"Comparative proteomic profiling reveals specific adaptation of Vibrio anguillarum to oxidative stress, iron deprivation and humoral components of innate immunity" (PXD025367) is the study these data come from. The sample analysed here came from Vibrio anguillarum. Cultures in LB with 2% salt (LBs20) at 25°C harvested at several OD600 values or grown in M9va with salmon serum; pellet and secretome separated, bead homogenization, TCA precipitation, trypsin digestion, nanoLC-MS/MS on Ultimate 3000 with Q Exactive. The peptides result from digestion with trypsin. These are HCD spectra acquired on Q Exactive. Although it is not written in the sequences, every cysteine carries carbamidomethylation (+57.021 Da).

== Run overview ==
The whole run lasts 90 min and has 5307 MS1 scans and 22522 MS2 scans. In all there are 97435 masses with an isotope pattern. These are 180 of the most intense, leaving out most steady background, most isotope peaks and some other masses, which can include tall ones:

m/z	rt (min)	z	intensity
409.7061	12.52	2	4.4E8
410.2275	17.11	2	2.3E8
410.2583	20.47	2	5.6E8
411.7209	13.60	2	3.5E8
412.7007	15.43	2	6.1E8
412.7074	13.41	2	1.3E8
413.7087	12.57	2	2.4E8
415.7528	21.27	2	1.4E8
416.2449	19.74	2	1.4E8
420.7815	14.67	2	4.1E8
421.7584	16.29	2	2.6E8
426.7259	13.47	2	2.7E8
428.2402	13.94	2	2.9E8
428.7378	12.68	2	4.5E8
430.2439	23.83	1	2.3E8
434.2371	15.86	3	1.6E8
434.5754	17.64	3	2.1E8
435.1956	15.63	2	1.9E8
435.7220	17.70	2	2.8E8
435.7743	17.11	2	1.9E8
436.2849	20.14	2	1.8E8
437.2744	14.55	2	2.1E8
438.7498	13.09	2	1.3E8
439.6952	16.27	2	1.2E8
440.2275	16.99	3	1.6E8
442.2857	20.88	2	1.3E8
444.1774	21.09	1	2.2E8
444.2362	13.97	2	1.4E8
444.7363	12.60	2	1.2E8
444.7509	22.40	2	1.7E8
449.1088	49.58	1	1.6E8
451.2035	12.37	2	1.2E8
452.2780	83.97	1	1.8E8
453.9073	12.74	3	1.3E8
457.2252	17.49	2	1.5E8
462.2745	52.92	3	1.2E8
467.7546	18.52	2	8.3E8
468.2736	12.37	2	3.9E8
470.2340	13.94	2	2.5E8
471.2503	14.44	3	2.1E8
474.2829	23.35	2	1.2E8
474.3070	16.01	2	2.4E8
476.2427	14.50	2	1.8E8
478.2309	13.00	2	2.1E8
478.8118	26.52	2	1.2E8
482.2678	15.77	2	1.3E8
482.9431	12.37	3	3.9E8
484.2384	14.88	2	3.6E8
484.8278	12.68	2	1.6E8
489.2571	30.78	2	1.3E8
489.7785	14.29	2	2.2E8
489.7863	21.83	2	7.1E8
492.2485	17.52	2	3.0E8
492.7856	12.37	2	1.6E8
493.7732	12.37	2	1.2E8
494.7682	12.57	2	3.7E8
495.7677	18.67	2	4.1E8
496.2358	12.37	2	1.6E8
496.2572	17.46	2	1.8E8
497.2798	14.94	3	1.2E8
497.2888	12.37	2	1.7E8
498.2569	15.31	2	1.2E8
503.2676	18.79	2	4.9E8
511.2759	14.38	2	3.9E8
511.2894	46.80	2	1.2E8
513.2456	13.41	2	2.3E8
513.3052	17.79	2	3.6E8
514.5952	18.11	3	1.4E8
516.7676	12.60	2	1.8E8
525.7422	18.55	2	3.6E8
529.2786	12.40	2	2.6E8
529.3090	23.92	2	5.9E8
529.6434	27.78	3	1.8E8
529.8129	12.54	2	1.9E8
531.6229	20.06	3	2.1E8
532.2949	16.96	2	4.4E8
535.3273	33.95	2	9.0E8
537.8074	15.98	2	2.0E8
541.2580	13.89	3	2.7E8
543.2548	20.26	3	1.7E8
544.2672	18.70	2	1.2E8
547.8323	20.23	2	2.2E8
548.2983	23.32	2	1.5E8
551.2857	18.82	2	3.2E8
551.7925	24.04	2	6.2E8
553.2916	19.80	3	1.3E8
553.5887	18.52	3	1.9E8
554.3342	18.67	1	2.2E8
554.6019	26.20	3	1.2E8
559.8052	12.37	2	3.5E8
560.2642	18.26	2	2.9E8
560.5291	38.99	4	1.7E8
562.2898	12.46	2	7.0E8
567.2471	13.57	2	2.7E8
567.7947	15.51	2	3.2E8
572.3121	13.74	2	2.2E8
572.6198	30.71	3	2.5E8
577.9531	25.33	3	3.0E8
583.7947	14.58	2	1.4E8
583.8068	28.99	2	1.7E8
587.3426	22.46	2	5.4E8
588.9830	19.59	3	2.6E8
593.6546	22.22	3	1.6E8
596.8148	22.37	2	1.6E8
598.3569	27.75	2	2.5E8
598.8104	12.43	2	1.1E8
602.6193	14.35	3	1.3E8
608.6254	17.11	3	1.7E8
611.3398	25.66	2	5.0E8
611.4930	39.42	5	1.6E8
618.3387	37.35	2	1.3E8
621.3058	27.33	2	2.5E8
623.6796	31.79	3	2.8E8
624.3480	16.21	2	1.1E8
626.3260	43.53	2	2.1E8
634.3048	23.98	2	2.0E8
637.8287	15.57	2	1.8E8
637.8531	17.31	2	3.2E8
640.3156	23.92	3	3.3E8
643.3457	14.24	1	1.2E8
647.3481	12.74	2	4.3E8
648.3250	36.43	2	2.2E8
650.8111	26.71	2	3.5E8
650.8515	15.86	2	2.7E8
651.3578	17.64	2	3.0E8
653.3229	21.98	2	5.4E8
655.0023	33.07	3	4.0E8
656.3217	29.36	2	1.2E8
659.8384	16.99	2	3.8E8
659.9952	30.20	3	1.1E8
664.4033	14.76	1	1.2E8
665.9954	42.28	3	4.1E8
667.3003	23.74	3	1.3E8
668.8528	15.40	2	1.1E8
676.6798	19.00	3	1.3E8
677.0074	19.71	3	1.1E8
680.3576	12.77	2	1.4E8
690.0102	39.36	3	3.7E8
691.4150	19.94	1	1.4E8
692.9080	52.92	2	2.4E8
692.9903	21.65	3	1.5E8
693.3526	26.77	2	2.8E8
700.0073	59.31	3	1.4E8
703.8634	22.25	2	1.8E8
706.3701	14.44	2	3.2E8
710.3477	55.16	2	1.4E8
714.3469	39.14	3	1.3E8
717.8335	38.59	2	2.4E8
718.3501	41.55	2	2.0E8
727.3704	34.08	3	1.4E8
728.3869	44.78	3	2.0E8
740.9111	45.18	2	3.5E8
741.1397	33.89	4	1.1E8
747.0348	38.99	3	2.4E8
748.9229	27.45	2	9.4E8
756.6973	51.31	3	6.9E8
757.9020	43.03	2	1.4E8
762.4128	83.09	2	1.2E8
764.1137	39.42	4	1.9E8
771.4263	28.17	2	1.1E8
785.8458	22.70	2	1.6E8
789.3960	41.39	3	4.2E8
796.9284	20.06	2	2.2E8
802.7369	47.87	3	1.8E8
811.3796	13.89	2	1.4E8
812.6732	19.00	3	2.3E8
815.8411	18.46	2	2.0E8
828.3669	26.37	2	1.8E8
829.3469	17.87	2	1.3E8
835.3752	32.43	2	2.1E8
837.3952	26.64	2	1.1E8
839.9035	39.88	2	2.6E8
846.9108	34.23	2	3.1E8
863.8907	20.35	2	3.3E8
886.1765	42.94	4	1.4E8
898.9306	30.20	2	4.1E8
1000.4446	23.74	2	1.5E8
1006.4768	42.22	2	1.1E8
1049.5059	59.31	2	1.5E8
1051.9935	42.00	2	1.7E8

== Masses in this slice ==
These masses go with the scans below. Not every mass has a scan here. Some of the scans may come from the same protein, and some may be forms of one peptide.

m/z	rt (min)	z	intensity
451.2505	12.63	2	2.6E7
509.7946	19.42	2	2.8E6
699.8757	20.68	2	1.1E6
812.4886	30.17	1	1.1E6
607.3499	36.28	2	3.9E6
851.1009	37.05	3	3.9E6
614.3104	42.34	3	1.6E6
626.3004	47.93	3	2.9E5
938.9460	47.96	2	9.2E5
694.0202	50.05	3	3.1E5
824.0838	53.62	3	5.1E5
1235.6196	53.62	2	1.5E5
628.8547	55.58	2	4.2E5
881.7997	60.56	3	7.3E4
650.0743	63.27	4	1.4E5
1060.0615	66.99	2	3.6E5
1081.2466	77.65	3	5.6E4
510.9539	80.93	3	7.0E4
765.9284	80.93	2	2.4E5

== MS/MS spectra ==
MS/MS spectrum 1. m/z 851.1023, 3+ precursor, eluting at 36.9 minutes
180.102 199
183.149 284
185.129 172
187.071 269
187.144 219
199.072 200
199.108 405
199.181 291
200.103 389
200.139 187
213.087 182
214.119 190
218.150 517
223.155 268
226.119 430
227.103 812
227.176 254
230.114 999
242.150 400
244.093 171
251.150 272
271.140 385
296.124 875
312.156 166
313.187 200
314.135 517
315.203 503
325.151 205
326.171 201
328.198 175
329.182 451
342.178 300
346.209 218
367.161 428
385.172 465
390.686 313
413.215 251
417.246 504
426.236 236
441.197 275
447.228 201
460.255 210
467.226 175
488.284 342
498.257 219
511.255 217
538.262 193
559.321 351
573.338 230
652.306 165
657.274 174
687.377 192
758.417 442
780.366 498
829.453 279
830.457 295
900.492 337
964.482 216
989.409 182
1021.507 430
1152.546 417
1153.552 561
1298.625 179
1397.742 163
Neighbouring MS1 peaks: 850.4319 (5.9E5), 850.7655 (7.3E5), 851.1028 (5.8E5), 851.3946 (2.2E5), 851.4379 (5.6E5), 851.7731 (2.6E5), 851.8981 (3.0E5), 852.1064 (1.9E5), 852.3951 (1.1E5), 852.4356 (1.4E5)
Assignment: unknown

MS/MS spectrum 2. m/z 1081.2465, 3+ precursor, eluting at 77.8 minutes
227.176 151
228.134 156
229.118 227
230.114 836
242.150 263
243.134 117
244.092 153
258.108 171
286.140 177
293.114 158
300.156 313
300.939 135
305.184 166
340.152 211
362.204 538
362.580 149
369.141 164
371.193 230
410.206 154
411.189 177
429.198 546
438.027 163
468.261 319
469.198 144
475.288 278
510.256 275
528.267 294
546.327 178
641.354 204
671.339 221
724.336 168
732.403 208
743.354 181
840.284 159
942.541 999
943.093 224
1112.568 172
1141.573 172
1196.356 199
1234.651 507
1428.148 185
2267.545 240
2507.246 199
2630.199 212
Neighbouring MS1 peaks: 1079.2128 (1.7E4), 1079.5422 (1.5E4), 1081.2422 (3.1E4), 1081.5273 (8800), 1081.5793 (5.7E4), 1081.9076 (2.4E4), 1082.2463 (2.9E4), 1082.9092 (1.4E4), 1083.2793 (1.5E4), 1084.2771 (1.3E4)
Assignment: unassigned

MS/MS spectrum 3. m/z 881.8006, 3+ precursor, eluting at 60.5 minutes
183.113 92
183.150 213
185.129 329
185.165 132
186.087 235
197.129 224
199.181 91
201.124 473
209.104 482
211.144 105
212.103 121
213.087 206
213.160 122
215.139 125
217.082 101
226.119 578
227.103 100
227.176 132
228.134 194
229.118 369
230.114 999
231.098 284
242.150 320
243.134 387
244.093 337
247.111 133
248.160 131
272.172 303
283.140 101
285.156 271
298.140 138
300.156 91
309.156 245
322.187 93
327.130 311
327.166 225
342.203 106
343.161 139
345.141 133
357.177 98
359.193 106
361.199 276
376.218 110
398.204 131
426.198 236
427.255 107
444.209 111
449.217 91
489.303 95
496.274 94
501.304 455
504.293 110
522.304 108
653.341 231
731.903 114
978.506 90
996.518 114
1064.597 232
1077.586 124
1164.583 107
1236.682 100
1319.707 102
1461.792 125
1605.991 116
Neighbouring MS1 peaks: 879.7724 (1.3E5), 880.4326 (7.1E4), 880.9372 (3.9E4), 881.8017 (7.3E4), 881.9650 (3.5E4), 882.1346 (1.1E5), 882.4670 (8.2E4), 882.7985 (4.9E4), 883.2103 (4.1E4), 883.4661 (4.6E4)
Assignment: AHLSLMLETWPQTASLFDLLQTK
Conf.: secure
Not ruled out: none
Source protein: Iron-regulated protein A (EAY07_14730, A0AAW4ADQ0)
Matched peaks:
183.113 92 unknown
183.150 213 unknown
185.129 329 unknown
185.165 132 unknown
186.087 235 unknown
197.129 224 unknown
199.181 91 unknown
201.124 473 unknown
209.104 482 b(2)
211.144 105 unknown
212.103 121 unknown
213.087 206 unknown
213.160 122 unknown
215.139 125 unknown
217.082 101 unknown
226.119 578 unknown
227.103 100 unknown
227.176 132 unknown
228.134 194 unknown
229.118 369 unknown
230.114 999 unknown
231.098 284 unknown
242.150 320 unknown
243.134 387 unknown
244.093 337 unknown
247.111 133 unknown
248.160 131 y(2)
272.172 303 unknown
283.140 101 unknown
285.156 271 unknown
298.140 138 unknown
300.156 91 unknown
309.156 245 unknown
322.187 93 b(3)
327.130 311 unknown
327.166 225 unknown
342.203 106 unknown
343.161 139 unknown
345.141 133 unknown
357.177 98 unknown
359.193 106 y(3)-NH3
361.199 276 unknown
376.218 110 y(3)
398.204 131 unknown
426.198 236 unknown
427.255 107 unknown
444.209 111 unknown
449.217 91 unknown
489.303 95 y(4)
496.274 94 unknown
501.304 455 unknown
504.293 110 b(5)-H2O
522.304 108 b(5)
653.341 231 b(6)
731.903 114 unknown
978.506 90 b(9)-H2O
996.518 114 b(9)
1064.597 232 y(9)
1077.586 124 unknown
1164.583 107 b(10)-H2O
1236.682 100 y(11)
1319.707 102 unknown
1461.792 125 y(13)
1605.991 116 unknown

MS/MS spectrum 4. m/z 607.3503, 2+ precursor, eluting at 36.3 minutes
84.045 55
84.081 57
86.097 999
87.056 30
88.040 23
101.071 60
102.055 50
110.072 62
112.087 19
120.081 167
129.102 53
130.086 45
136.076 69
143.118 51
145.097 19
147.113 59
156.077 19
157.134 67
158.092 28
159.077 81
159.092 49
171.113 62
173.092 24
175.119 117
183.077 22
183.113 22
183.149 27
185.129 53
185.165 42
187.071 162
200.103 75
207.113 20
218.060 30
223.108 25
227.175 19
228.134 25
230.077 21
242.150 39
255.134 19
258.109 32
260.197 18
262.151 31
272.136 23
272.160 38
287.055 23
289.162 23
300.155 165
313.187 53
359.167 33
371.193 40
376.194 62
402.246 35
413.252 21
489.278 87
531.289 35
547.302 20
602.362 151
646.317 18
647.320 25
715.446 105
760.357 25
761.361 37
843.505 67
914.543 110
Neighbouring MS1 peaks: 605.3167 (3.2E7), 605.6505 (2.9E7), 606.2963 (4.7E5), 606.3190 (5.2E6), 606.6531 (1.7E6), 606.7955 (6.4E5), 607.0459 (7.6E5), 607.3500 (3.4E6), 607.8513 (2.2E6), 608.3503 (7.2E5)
Assignment: DAIAQILINSR
Conf.: secure
Not ruled out: none
Source protein: Fumarate hydratase class I (DYL72_00535, A0A289GCB4)
Matched peaks:
84.045 55 imm Q-NH3
84.081 57 unknown
86.097 999 imm L/I
87.056 30 imm N
88.040 23 a(1)
101.071 60 imm Q
102.055 50 unknown
110.072 62 unknown
112.087 19 imm R-NH3
120.081 167 unknown
129.102 53 unknown
130.086 45 unknown
136.076 69 unknown
143.118 51 unknown
145.097 19 unknown
147.113 59 unknown
156.077 19 unknown
157.134 67 internal-AI-CO
158.092 28 y(1)-NH3
159.077 81 a(2)
159.092 49 unknown
171.113 62 unknown
173.092 24 unknown
175.119 117 y(1)
183.077 22 unknown
183.113 22 unknown
183.149 27 unknown
185.129 53 internal-AI
185.165 42 unknown
187.071 162 b(2)
200.103 75 internal-AQ
207.113 20 unknown
218.060 30 unknown
223.108 25 unknown
227.175 19 internal-IL
228.134 25 internal-IN
230.077 21 unknown
242.150 39 internal-QI
255.134 19 unknown
258.109 32 unknown
260.197 18 unknown
262.151 31 y(2)
272.136 23 unknown
272.160 38 a(3)
287.055 23 unknown
289.162 23 unknown
300.155 165 b(3)
313.187 53 internal-IAQ
359.167 33 y(3)-NH3
371.193 40 b(4)
376.194 62 y(3)
402.246 35 unknown
413.252 21 y(7)-H2O++
489.278 87 y(4)
531.289 35 unknown
547.302 20 unknown
602.362 151 y(5)
646.317 18 unknown
647.320 25 unknown
715.446 105 y(6)
760.357 25 unknown
761.361 37 unknown
843.505 67 y(7)
914.543 110 y(8)

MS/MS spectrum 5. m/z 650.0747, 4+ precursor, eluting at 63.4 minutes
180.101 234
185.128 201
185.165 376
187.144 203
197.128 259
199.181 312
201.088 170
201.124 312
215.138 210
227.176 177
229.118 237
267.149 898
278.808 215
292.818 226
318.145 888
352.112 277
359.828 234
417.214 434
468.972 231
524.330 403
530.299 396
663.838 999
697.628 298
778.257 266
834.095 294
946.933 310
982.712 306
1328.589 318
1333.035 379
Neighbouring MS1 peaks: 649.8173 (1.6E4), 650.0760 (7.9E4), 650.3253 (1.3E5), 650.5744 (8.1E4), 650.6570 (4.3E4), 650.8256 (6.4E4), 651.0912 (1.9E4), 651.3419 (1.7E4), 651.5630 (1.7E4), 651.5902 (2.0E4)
Assignment: no reliable match

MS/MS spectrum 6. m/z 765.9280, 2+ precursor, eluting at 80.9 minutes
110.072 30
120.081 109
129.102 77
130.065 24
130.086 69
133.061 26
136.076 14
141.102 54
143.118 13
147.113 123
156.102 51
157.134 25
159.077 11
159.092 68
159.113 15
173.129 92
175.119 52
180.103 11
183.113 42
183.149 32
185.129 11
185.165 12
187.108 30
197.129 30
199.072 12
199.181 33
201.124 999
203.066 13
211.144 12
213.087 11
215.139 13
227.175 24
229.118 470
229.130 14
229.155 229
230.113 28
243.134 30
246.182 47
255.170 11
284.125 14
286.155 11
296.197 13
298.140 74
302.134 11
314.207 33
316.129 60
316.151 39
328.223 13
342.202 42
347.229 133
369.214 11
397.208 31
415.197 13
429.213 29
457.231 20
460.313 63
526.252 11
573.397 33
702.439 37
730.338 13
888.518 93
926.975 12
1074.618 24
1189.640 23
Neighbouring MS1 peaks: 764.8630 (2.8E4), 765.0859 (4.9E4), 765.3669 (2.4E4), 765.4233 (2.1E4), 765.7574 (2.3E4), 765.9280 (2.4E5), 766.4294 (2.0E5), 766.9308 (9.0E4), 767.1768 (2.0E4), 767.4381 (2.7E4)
Assignment: DILDSVWELLTVK
Conf.: secure
Not ruled out: none
Source protein: DUF416 family protein (EAY46_17975, A0ABR9Z935)
Matched peaks:
110.072 30 unknown
120.081 109 unknown
129.102 77 y(1)-H2O
130.065 24 unknown
130.086 69 y(1)-NH3
133.061 26 unknown
136.076 14 unknown
141.102 54 unknown
143.118 13 unknown
147.113 123 y(1)
156.102 51 unknown
157.134 25 unknown
159.077 11 unknown
159.092 68 imm W
159.113 15 internal-SV-CO
173.129 92 unknown
175.119 52 unknown
180.103 11 unknown
183.113 42 unknown
183.149 32 unknown
185.129 11 unknown
185.165 12 unknown
187.108 30 internal-SV
197.129 30 internal-LT-H2O
199.072 12 unknown
199.181 33 internal-IL-CO
201.124 999 a(2)
203.066 13 internal-DS
211.144 12 unknown
213.087 11 unknown
215.139 13 internal-LT
227.175 24 internal-IL
229.118 470 b(2)
229.130 14 unknown
229.155 229 y(2)-NH3
230.113 28 unknown
243.134 30 internal-EL
246.182 47 y(2)
255.170 11 unknown
284.125 14 internal-DSV-H2O
286.155 11 internal-VW
296.197 13 unknown
298.140 74 internal-LDS-H2O
302.134 11 internal-DSV
314.207 33 a(3)
316.129 60 internal-WE
316.151 39 internal-LDS
328.223 13 internal-LLT
342.202 42 b(3)
347.229 133 y(3)
369.214 11 unknown
397.208 31 unknown
415.197 13 internal-VWE
429.213 29 internal-WEL
457.231 20 b(4)
460.313 63 y(4)
526.252 11 b(5)-H2O
573.397 33 y(5)
702.439 37 y(6)
730.338 13 unknown
888.518 93 y(7)
926.975 12 unknown
1074.618 24 y(9)
1189.640 23 y(10)

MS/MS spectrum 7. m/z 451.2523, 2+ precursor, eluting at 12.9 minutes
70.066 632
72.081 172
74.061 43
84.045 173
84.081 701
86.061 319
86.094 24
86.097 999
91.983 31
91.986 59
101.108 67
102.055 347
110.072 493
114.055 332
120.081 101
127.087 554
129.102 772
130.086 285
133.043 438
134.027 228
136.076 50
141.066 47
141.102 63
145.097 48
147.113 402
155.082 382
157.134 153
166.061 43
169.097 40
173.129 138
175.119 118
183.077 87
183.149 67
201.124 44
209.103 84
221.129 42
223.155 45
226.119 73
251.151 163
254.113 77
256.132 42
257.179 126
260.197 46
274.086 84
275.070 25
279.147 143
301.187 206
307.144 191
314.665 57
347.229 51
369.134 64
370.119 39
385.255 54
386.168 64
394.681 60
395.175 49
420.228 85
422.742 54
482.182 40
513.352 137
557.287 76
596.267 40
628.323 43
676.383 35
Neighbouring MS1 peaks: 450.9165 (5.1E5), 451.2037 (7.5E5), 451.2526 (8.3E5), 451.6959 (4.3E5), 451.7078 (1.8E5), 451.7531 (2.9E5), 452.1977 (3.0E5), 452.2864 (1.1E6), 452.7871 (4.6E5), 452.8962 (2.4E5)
Assignment: GPATVESIK
Conf.: secure
Not ruled out: none
Source protein: Fumarate hydratase class I (DYL72_00535, A0A289GCB4)
Matched peaks:
70.066 632 imm P
72.081 172 imm V
74.061 43 imm T
84.045 173 imm E-H2O
84.081 701 imm K-NH3
86.061 319 unknown
86.094 24 unknown
86.097 999 imm L/I
91.983 31 unknown
91.986 59 unknown
101.108 67 imm K
102.055 347 imm E
110.072 493 unknown
114.055 332 unknown
120.081 101 unknown
127.087 554 a(2)
129.102 772 y(1)-H2O
130.086 285 y(1)-NH3
133.043 438 unknown
134.027 228 unknown
136.076 50 unknown
141.066 47 unknown
141.102 63 unknown
145.097 48 unknown
147.113 402 y(1)
155.082 382 b(2)
157.134 153 unknown
166.061 43 unknown
169.097 40 unknown
173.129 138 unknown
175.119 118 unknown
183.077 87 unknown
183.149 67 unknown
201.124 44 unknown
209.103 84 unknown
221.129 42 unknown
223.155 45 unknown
226.119 73 b(3)
251.151 163 unknown
254.113 77 unknown
256.132 42 unknown
257.179 126 unknown
260.197 46 y(2)
274.086 84 unknown
275.070 25 unknown
279.147 143 unknown
301.187 206 unknown
307.144 191 unknown
314.665 57 unknown
347.229 51 y(3)
369.134 64 unknown
370.119 39 unknown
385.255 54 unknown
386.168 64 unknown
394.681 60 unknown
395.175 49 unknown
420.228 85 unknown
422.742 54 y(8)++
482.182 40 unknown
513.352 137 unknown
557.287 76 unknown
596.267 40 unknown
628.323 43 unknown
676.383 35 y(6)

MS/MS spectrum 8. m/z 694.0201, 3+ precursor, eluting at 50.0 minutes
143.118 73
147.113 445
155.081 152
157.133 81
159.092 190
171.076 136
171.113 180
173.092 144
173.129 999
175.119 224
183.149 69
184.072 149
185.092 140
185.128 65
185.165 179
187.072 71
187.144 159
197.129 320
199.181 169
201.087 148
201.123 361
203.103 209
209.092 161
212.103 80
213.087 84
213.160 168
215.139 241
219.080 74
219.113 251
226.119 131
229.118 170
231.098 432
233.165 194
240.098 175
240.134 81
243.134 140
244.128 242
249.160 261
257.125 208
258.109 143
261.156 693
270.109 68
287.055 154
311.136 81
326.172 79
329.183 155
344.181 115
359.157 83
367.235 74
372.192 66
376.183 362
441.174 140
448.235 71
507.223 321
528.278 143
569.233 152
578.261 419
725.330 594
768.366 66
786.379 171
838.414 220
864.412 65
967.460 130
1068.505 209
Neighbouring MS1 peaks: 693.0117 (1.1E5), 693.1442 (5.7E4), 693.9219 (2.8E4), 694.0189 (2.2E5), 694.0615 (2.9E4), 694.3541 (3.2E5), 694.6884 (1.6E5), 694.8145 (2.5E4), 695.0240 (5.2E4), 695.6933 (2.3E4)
Assignment: SIQQASNGLITEIFAMDNK
Conf.: secure
Not ruled out: none
Source protein: Methyl-accepting chemotaxis protein (ERJ77_07935, A0AAW4B8K6)
Matched peaks:
143.118 73 internal-GL-CO
147.113 445 y(1)
155.081 152 unknown
157.133 81 unknown
159.092 190 unknown
171.076 136 unknown
171.113 180 internal-GL
173.092 144 unknown
173.129 999 a(2)
175.119 224 unknown
183.149 69 unknown
184.072 149 unknown
185.092 140 unknown
185.128 65 unknown
185.165 179 unknown
187.072 71 unknown
187.144 159 internal-IT-CO
197.129 320 internal-IT-H2O
199.181 169 unknown
201.087 148 unknown
201.123 361 b(2)
203.103 209 internal-TE-CO
209.092 161 unknown
212.103 80 unknown
213.087 84 internal-TE-H2O
213.160 168 unknown
215.139 241 internal-IT
219.080 74 unknown
219.113 251 internal-FA
226.119 131 unknown
229.118 170 unknown
231.098 432 internal-TE
233.165 194 unknown
240.098 175 unknown
240.134 81 unknown
243.134 140 internal-EI
244.128 242 y(2)-NH3
249.160 261 unknown
257.125 208 internal-QQ
258.109 143 unknown
261.156 693 y(2)
270.109 68 unknown
287.055 154 unknown
311.136 81 unknown
326.172 79 internal-ITE-H2O
329.183 155 b(3)
344.181 115 internal-ITE
359.157 83 y(3)-NH3
367.235 74 unknown
372.192 66 unknown
376.183 362 y(3)
441.174 140 unknown
448.235 71 unknown
507.223 321 y(4)
528.278 143 b(5)
569.233 152 unknown
578.261 419 y(5)
725.330 594 y(6)
768.366 66 b(8)-H2O
786.379 171 b(8)
838.414 220 y(7)
864.412 65 unknown
967.460 130 y(8)
1068.505 209 y(9)

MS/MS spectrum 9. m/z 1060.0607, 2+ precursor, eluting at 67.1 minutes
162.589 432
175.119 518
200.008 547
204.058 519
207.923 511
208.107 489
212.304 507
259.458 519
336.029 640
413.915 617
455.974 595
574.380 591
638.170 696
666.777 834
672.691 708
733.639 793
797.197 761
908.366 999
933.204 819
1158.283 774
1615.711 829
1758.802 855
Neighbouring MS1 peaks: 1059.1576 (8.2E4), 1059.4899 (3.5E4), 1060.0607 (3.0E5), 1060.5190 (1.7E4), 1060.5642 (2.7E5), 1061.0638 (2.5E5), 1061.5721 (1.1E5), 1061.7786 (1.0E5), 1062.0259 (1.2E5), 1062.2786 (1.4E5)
Assignment: no reliable match

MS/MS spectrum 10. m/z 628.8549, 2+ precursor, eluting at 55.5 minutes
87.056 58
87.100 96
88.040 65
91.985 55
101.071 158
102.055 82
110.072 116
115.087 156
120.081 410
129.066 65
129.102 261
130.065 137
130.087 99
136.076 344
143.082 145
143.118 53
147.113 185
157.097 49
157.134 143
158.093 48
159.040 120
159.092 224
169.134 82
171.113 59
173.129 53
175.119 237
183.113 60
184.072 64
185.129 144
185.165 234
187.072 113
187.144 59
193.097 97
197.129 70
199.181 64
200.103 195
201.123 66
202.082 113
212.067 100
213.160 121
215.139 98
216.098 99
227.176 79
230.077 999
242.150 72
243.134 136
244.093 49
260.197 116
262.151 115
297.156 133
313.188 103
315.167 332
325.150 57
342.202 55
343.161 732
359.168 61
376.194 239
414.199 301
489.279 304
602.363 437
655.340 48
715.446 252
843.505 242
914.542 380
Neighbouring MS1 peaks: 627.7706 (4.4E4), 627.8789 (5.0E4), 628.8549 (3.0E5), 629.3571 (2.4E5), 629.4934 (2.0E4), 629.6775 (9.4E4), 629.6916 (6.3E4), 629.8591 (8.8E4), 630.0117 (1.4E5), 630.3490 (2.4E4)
Relative to scan 4, the neutral mass is about 43.01 Da heavier. Recurring here: scan 4's y(1), y(2), y(3), y(4), y(5), y(6), y(7) and y(8). Moved by the same mass: scan 4's b(2) to 230.077, b(3) to 343.161, b(4) to 414.199.
Assignment: [Carbamyl]-DAIAQILINSR
Conf.: probable
Not ruled out: none
Source protein: Fumarate hydratase class I (DYL72_00535, A0A289GCB4)
Matched peaks:
87.056 58 imm N
87.100 96 unknown
88.040 65 imm D
91.985 55 unknown
101.071 158 imm Q
102.055 82 unknown
110.072 116 unknown
115.087 156 unknown
120.081 410 unknown
129.066 65 unknown
129.102 261 unknown
130.065 137 unknown
130.087 99 unknown
136.076 344 unknown
143.082 145 unknown
143.118 53 unknown
147.113 185 unknown
157.097 49 unknown
157.134 143 internal-AI-CO
158.093 48 y(1)-NH3
159.040 120 b(1)
159.092 224 unknown
169.134 82 unknown
171.113 59 unknown
173.129 53 unknown
175.119 237 y(1)
183.113 60 unknown
184.072 64 unknown
185.129 144 internal-AI
185.165 234 unknown
187.072 113 unknown
187.144 59 unknown
193.097 97 unknown
197.129 70 unknown
199.181 64 internal-IL-CO
200.103 195 internal-AQ
201.123 66 unknown
202.082 113 a(2)
212.067 100 b(2)-H2O
213.160 121 unknown
215.139 98 unknown
216.098 99 unknown
227.176 79 internal-IL
230.077 999 b(2)
242.150 72 internal-QI
243.134 136 unknown
244.093 49 unknown
260.197 116 unknown
262.151 115 y(2)
297.156 133 unknown
313.188 103 internal-IAQ
315.167 332 a(3)
325.150 57 b(3)-H2O
342.202 55 unknown
343.161 732 b(3)
359.168 61 y(3)-NH3
376.194 239 y(3)
414.199 301 b(4)
489.279 304 y(4)
602.363 437 y(5)
655.340 48 b(6)
715.446 252 y(6)
843.505 242 y(7)
914.542 380 y(8)

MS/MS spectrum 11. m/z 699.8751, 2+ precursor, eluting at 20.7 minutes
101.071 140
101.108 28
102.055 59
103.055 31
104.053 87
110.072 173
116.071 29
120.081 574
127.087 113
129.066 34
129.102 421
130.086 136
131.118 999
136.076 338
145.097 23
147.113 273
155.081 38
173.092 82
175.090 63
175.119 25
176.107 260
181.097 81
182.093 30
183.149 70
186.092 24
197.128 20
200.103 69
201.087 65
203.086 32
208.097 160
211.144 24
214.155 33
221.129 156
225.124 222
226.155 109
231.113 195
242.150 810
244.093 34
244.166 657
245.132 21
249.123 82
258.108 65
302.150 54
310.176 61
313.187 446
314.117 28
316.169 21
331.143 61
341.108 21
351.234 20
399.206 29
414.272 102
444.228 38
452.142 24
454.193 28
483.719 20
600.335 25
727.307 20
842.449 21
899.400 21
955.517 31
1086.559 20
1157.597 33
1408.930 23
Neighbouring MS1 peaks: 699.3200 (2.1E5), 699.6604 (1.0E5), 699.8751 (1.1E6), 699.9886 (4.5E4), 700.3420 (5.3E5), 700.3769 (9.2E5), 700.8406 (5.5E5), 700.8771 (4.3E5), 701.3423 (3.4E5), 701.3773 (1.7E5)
Assignment: LQAMLQNGEGLPK
Conf.: secure
Not ruled out: none
Source protein: Fumarate hydratase class I (DYL72_00535, A0A289GCB4)
Matched peaks:
101.071 140 imm Q
101.108 28 imm K
102.055 59 imm E
103.055 31 unknown
104.053 87 imm M
110.072 173 unknown
116.071 29 unknown
120.081 574 unknown
127.087 113 unknown
129.066 34 unknown
129.102 421 y(1)-H2O
130.086 136 y(1)-NH3
131.118 999 unknown
136.076 338 unknown
145.097 23 unknown
147.113 273 y(1)
155.081 38 unknown
173.092 82 unknown
175.090 63 unknown
175.119 25 unknown
176.107 260 unknown
181.097 81 unknown
182.093 30 unknown
183.149 70 unknown
186.092 24 unknown
197.128 20 unknown
200.103 69 unknown
201.087 65 unknown
203.086 32 unknown
208.097 160 unknown
211.144 24 unknown
214.155 33 a(2)
221.129 156 unknown
225.124 222 b(2)-NH3
226.155 109 y(2)-H2O
231.113 195 unknown
242.150 810 b(2)
244.093 34 internal-GEG
244.166 657 y(2)
245.132 21 unknown
249.123 82 unknown
258.108 65 unknown
302.150 54 unknown
310.176 61 unknown
313.187 446 b(3)
314.117 28 unknown
316.169 21 internal-AML
331.143 61 internal-QAM
341.108 21 unknown
351.234 20 unknown
399.206 29 unknown
414.272 102 y(4)
444.228 38 b(4)
452.142 24 unknown
454.193 28 unknown
483.719 20 unknown
600.335 25 y(6)
727.307 20 unknown
842.449 21 unknown
899.400 21 unknown
955.517 31 y(9)
1086.559 20 y(10)
1157.597 33 y(11)
1408.930 23 unknown

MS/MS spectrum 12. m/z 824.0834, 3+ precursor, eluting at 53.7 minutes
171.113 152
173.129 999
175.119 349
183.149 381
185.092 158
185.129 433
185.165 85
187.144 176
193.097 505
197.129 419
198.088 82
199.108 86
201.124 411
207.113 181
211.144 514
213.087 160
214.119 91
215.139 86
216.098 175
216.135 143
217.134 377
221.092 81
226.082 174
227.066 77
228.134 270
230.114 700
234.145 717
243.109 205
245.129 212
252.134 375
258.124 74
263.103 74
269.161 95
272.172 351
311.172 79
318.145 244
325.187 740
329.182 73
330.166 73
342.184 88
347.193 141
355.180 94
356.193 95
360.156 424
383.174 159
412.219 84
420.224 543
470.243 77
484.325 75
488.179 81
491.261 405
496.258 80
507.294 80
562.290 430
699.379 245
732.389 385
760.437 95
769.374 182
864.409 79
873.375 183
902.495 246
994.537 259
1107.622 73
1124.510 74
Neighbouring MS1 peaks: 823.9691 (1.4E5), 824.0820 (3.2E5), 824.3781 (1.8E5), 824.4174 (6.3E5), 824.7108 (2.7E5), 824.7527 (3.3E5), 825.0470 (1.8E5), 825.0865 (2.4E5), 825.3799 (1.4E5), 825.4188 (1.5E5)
Assignment: TVPLMGAGWCPPGMLGIGIGGTAEK
Conf.: probable
Not ruled out: none
Source protein: Fumarate hydratase class I (DYL72_00535, A0A289GCB4)
Matched peaks:
171.113 152 unknown
173.129 999 a(2)
175.119 349 unknown
183.149 381 unknown
185.092 158 unknown
185.129 433 unknown
185.165 85 unknown
187.144 176 unknown
193.097 505 unknown
197.129 419 unknown
198.088 82 unknown
199.108 86 unknown
201.124 411 b(2)
207.113 181 unknown
211.144 514 unknown
213.087 160 unknown
214.119 91 unknown
215.139 86 unknown
216.098 175 unknown
216.135 143 unknown
217.134 377 unknown
221.092 81 unknown
226.082 174 unknown
227.066 77 unknown
228.134 270 unknown
230.114 700 unknown
234.145 717 unknown
243.109 205 unknown
245.129 212 unknown
252.134 375 unknown
258.124 74 unknown
263.103 74 unknown
269.161 95 unknown
272.172 351 unknown
311.172 79 unknown
318.145 244 unknown
325.187 740 unknown
329.182 73 y(3)-H2O
330.166 73 y(3)-NH3
342.184 88 unknown
347.193 141 y(3)
355.180 94 unknown
356.193 95 unknown
360.156 424 unknown
383.174 159 unknown
412.219 84 unknown
420.224 543 unknown
470.243 77 unknown
484.325 75 unknown
488.179 81 unknown
491.261 405 unknown
496.258 80 unknown
507.294 80 unknown
562.290 430 unknown
699.379 245 y(15)++
732.389 385 y(8)
760.437 95 unknown
769.374 182 unknown
864.409 79 unknown
873.375 183 unknown
902.495 246 y(10)
994.537 259 unknown
1107.622 73 unknown
1124.510 74 unknown

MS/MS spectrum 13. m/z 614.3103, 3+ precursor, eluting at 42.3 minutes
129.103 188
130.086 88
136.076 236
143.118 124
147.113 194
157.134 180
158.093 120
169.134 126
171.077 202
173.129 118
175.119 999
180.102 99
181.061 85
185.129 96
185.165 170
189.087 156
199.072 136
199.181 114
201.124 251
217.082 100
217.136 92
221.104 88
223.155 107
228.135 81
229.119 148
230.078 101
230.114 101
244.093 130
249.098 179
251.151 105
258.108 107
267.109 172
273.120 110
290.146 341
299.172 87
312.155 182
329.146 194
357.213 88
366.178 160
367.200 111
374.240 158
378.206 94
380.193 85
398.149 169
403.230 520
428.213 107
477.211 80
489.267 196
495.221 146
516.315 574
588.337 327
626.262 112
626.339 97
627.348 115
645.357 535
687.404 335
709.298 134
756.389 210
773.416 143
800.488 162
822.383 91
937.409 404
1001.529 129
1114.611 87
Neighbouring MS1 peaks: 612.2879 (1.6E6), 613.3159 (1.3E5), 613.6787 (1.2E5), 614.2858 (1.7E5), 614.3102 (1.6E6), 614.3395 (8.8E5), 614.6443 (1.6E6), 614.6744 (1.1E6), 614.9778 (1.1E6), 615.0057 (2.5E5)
Assignment: ESLMEHIDIQELIDR
Conf.: secure
Not ruled out: none
Source protein: Fumarate hydratase class I (DYL72_00535, A0A289GCB4)
Matched peaks:
129.103 188 unknown
130.086 88 unknown
136.076 236 unknown
143.118 124 unknown
147.113 194 unknown
157.134 180 unknown
158.093 120 y(1)-NH3
169.134 126 unknown
171.077 202 unknown
173.129 118 internal-SL-CO
175.119 999 y(1)
180.102 99 unknown
181.061 85 unknown
185.129 96 unknown
185.165 170 unknown
189.087 156 a(2)
199.072 136 b(2)-H2O
199.181 114 unknown
201.124 251 internal-SL
217.082 100 b(2)
217.136 92 unknown
221.104 88 unknown
223.155 107 internal-HI-CO
228.135 81 unknown
229.119 148 internal-ID
230.078 101 unknown
230.114 101 internal-QE-CO
244.093 130 unknown
249.098 179 internal-EH-H2O
251.151 105 internal-HI
258.108 107 internal-QE
267.109 172 internal-EH
273.120 110 y(2)-NH3
290.146 341 y(2)
299.172 87 unknown
312.155 182 b(3)-H2O
329.146 194 unknown
357.213 88 unknown
366.178 160 internal-HID
367.200 111 unknown
374.240 158 unknown
378.206 94 y(6)-H2O++
380.193 85 internal-EHI
398.149 169 internal-MEH
403.230 520 y(3)
428.213 107 unknown
477.211 80 unknown
489.267 196 unknown
495.221 146 internal-EHID
516.315 574 y(4)
588.337 327 unknown
626.262 112 unknown
626.339 97 y(10)++
627.348 115 y(5)-H2O
645.357 535 y(5)
687.404 335 unknown
709.298 134 b(6)-H2O
756.389 210 unknown
773.416 143 y(6)
800.488 162 unknown
822.383 91 b(7)-H2O
937.409 404 b(8)-H2O
1001.529 129 y(8)
1114.611 87 y(9)

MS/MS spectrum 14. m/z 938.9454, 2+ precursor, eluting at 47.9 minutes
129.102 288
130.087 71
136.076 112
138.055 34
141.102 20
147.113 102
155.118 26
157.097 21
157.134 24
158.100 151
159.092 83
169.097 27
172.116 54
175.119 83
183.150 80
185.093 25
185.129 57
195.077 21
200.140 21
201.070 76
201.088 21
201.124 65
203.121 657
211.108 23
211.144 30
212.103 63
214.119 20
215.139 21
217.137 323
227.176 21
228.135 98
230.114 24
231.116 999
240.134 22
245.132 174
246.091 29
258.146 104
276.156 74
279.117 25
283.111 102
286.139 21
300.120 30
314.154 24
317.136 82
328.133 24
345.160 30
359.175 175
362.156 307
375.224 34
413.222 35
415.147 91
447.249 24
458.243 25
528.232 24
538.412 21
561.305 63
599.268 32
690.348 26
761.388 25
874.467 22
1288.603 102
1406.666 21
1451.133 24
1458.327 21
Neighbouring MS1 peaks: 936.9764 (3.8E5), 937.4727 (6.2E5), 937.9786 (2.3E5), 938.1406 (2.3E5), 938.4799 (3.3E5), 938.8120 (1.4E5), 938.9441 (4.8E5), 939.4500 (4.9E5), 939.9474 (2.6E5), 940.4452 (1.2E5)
Assignment: MVMLNPSDDIAEWVEK
Conf.: secure
Not ruled out: none
Source protein: Fumarate hydratase class I (DYL72_00535, A0A289GCB4)
Matched peaks:
129.102 288 y(1)-H2O
130.087 71 y(1)-NH3
136.076 112 unknown
138.055 34 unknown
141.102 20 unknown
147.113 102 y(1)
155.118 26 unknown
157.097 21 internal-PS-CO
157.134 24 internal-IA-CO
158.100 151 unknown
159.092 83 imm W
169.097 27 unknown
172.116 54 unknown
175.119 83 unknown
183.150 80 unknown
185.093 25 internal-PS
185.129 57 internal-IA
195.077 21 unknown
200.140 21 internal-LN-CO
201.070 76 unknown
201.088 21 internal-AE
201.124 65 unknown
203.121 657 a(2)
211.108 23 unknown
211.144 30 unknown
212.103 63 internal-NP
214.119 20 unknown
215.139 21 unknown
217.137 323 internal-ML-CO
227.176 21 unknown
228.135 98 internal-LN
230.114 24 unknown
231.116 999 b(2)
240.134 22 unknown
245.132 174 internal-ML
246.091 29 unknown
258.146 104 y(2)-H2O
276.156 74 y(2)
279.117 25 unknown
283.111 102 unknown
286.139 21 unknown
300.120 30 internal-PSD
314.154 24 unknown
317.136 82 unknown
328.133 24 unknown
345.160 30 unknown
359.175 175 internal-MLN
362.156 307 b(3)
375.224 34 y(3)
413.222 35 unknown
415.147 91 internal-PSDD
447.249 24 unknown
458.243 25 internal-VMLN
528.232 24 internal-PSDDI
538.412 21 unknown
561.305 63 y(4)
599.268 32 internal-PSDDIA
690.348 26 y(5)
761.388 25 y(6)
874.467 22 y(7)
1288.603 102 y(11)
1406.666 21 unknown
1451.133 24 unknown
1458.327 21 unknown

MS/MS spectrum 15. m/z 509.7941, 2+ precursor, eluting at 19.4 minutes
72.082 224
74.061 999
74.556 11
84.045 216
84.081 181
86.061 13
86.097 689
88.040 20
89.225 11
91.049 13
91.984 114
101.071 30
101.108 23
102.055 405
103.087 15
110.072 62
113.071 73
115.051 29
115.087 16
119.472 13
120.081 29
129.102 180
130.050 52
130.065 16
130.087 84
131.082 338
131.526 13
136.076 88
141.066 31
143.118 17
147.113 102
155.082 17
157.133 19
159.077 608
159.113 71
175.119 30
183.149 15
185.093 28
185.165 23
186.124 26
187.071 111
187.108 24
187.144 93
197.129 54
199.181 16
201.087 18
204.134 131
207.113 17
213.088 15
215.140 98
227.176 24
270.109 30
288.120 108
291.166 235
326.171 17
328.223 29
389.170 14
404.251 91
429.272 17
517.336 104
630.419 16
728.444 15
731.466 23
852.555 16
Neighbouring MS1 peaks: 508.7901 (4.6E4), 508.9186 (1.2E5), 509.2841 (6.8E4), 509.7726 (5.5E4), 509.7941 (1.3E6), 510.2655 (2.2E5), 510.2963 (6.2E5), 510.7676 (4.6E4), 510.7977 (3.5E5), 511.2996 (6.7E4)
Assignment: TGETLLLSGK
Conf.: secure
Not ruled out: none
Source protein: Fumarate hydratase class I (DYL72_00535, A0A289GCB4)
Matched peaks:
72.082 224 unknown
74.061 999 a(1)
74.556 11 unknown
84.045 216 imm E-H2O
84.081 181 imm K-NH3
86.061 13 unknown
86.097 689 imm L/I
88.040 20 unknown
89.225 11 unknown
91.049 13 unknown
91.984 114 unknown
101.071 30 unknown
101.108 23 imm K
102.055 405 imm E
103.087 15 unknown
110.072 62 unknown
113.071 73 unknown
115.051 29 unknown
115.087 16 unknown
119.472 13 unknown
120.081 29 unknown
129.102 180 y(1)-H2O
130.050 52 unknown
130.065 16 unknown
130.087 84 y(1)-NH3
131.082 338 a(2)
131.526 13 unknown
136.076 88 unknown
141.066 31 b(2)-H2O
143.118 17 unknown
147.113 102 y(1)
155.082 17 unknown
157.133 19 unknown
159.077 608 b(2)
159.113 71 unknown
175.119 30 unknown
183.149 15 unknown
185.093 28 unknown
185.165 23 unknown
186.124 26 y(2)-H2O
187.071 111 internal-GE
187.108 24 y(2)-NH3
187.144 93 internal-TL-CO
197.129 54 internal-TL-H2O
199.181 16 internal-LL-CO
201.087 18 unknown
204.134 131 y(2)
207.113 17 unknown
213.088 15 unknown
215.140 98 internal-TL
227.176 24 internal-LL
270.109 30 b(3)-H2O
288.120 108 b(3)
291.166 235 y(3)
326.171 17 unknown
328.223 29 internal-TLL
389.170 14 b(4)
404.251 91 y(4)
429.272 17 unknown
517.336 104 y(5)
630.419 16 y(6)
728.444 15 unknown
731.466 23 y(7)
852.555 16 unknown

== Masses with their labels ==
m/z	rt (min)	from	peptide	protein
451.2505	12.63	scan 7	GPATVESIK	Fumarate hydratase class I (A0A289GCB4)
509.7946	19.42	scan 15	TGETLLLSGK	Fumarate hydratase class I (A0A289GCB4)
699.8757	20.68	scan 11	LQAMLQNGEGLPK	Fumarate hydratase class I (A0A289GCB4)
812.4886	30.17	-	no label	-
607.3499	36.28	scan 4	DAIAQILINSR	Fumarate hydratase class I (A0A289GCB4)
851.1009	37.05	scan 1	no label	-
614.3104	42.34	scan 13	ESLMEHIDIQELIDR	Fumarate hydratase class I (A0A289GCB4)
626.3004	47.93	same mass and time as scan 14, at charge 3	MVMLNPSDDIAEWVEK	Fumarate hydratase class I (A0A289GCB4)
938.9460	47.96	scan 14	MVMLNPSDDIAEWVEK	Fumarate hydratase class I (A0A289GCB4)
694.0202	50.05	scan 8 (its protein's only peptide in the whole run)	SIQQASNGLITEIFAMDNK	Methyl-accepting chemotaxis protein (A0AAW4B8K6) (rests on one peptide)
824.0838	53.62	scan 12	TVPLMGAGWCPPGMLGIGIGGTAEK	Fumarate hydratase class I (A0A289GCB4)
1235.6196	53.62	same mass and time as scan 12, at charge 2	TVPLMGAGWCPPGMLGIGIGGTAEK	Fumarate hydratase class I (A0A289GCB4)
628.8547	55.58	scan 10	[Carbamyl]-DAIAQILINSR	Fumarate hydratase class I (A0A289GCB4)
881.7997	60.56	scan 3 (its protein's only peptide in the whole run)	AHLSLMLETWPQTASLFDLLQTK	Iron-regulated protein A (A0AAW4ADQ0) (rests on one peptide)
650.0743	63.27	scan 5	no label	-
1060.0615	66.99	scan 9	no label	-
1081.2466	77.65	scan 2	no label	-
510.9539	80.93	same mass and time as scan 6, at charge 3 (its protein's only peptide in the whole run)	DILDSVWELLTVK	DUF416 family protein (A0ABR9Z935) (rests on one peptide)
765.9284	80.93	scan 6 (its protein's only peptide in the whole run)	DILDSVWELLTVK	DUF416 family protein (A0ABR9Z935) (rests on one peptide)

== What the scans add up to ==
- Scans 4, 7, 10, 11, 12, 13, 14 and 15: 7 peptides of Fumarate hydratase class I (DYL72_00535, A0A289GCB4). These scans cover residues 46-56, 159-199, 206-220, 331-340, 352-364 and 421-429 of its 506 residues.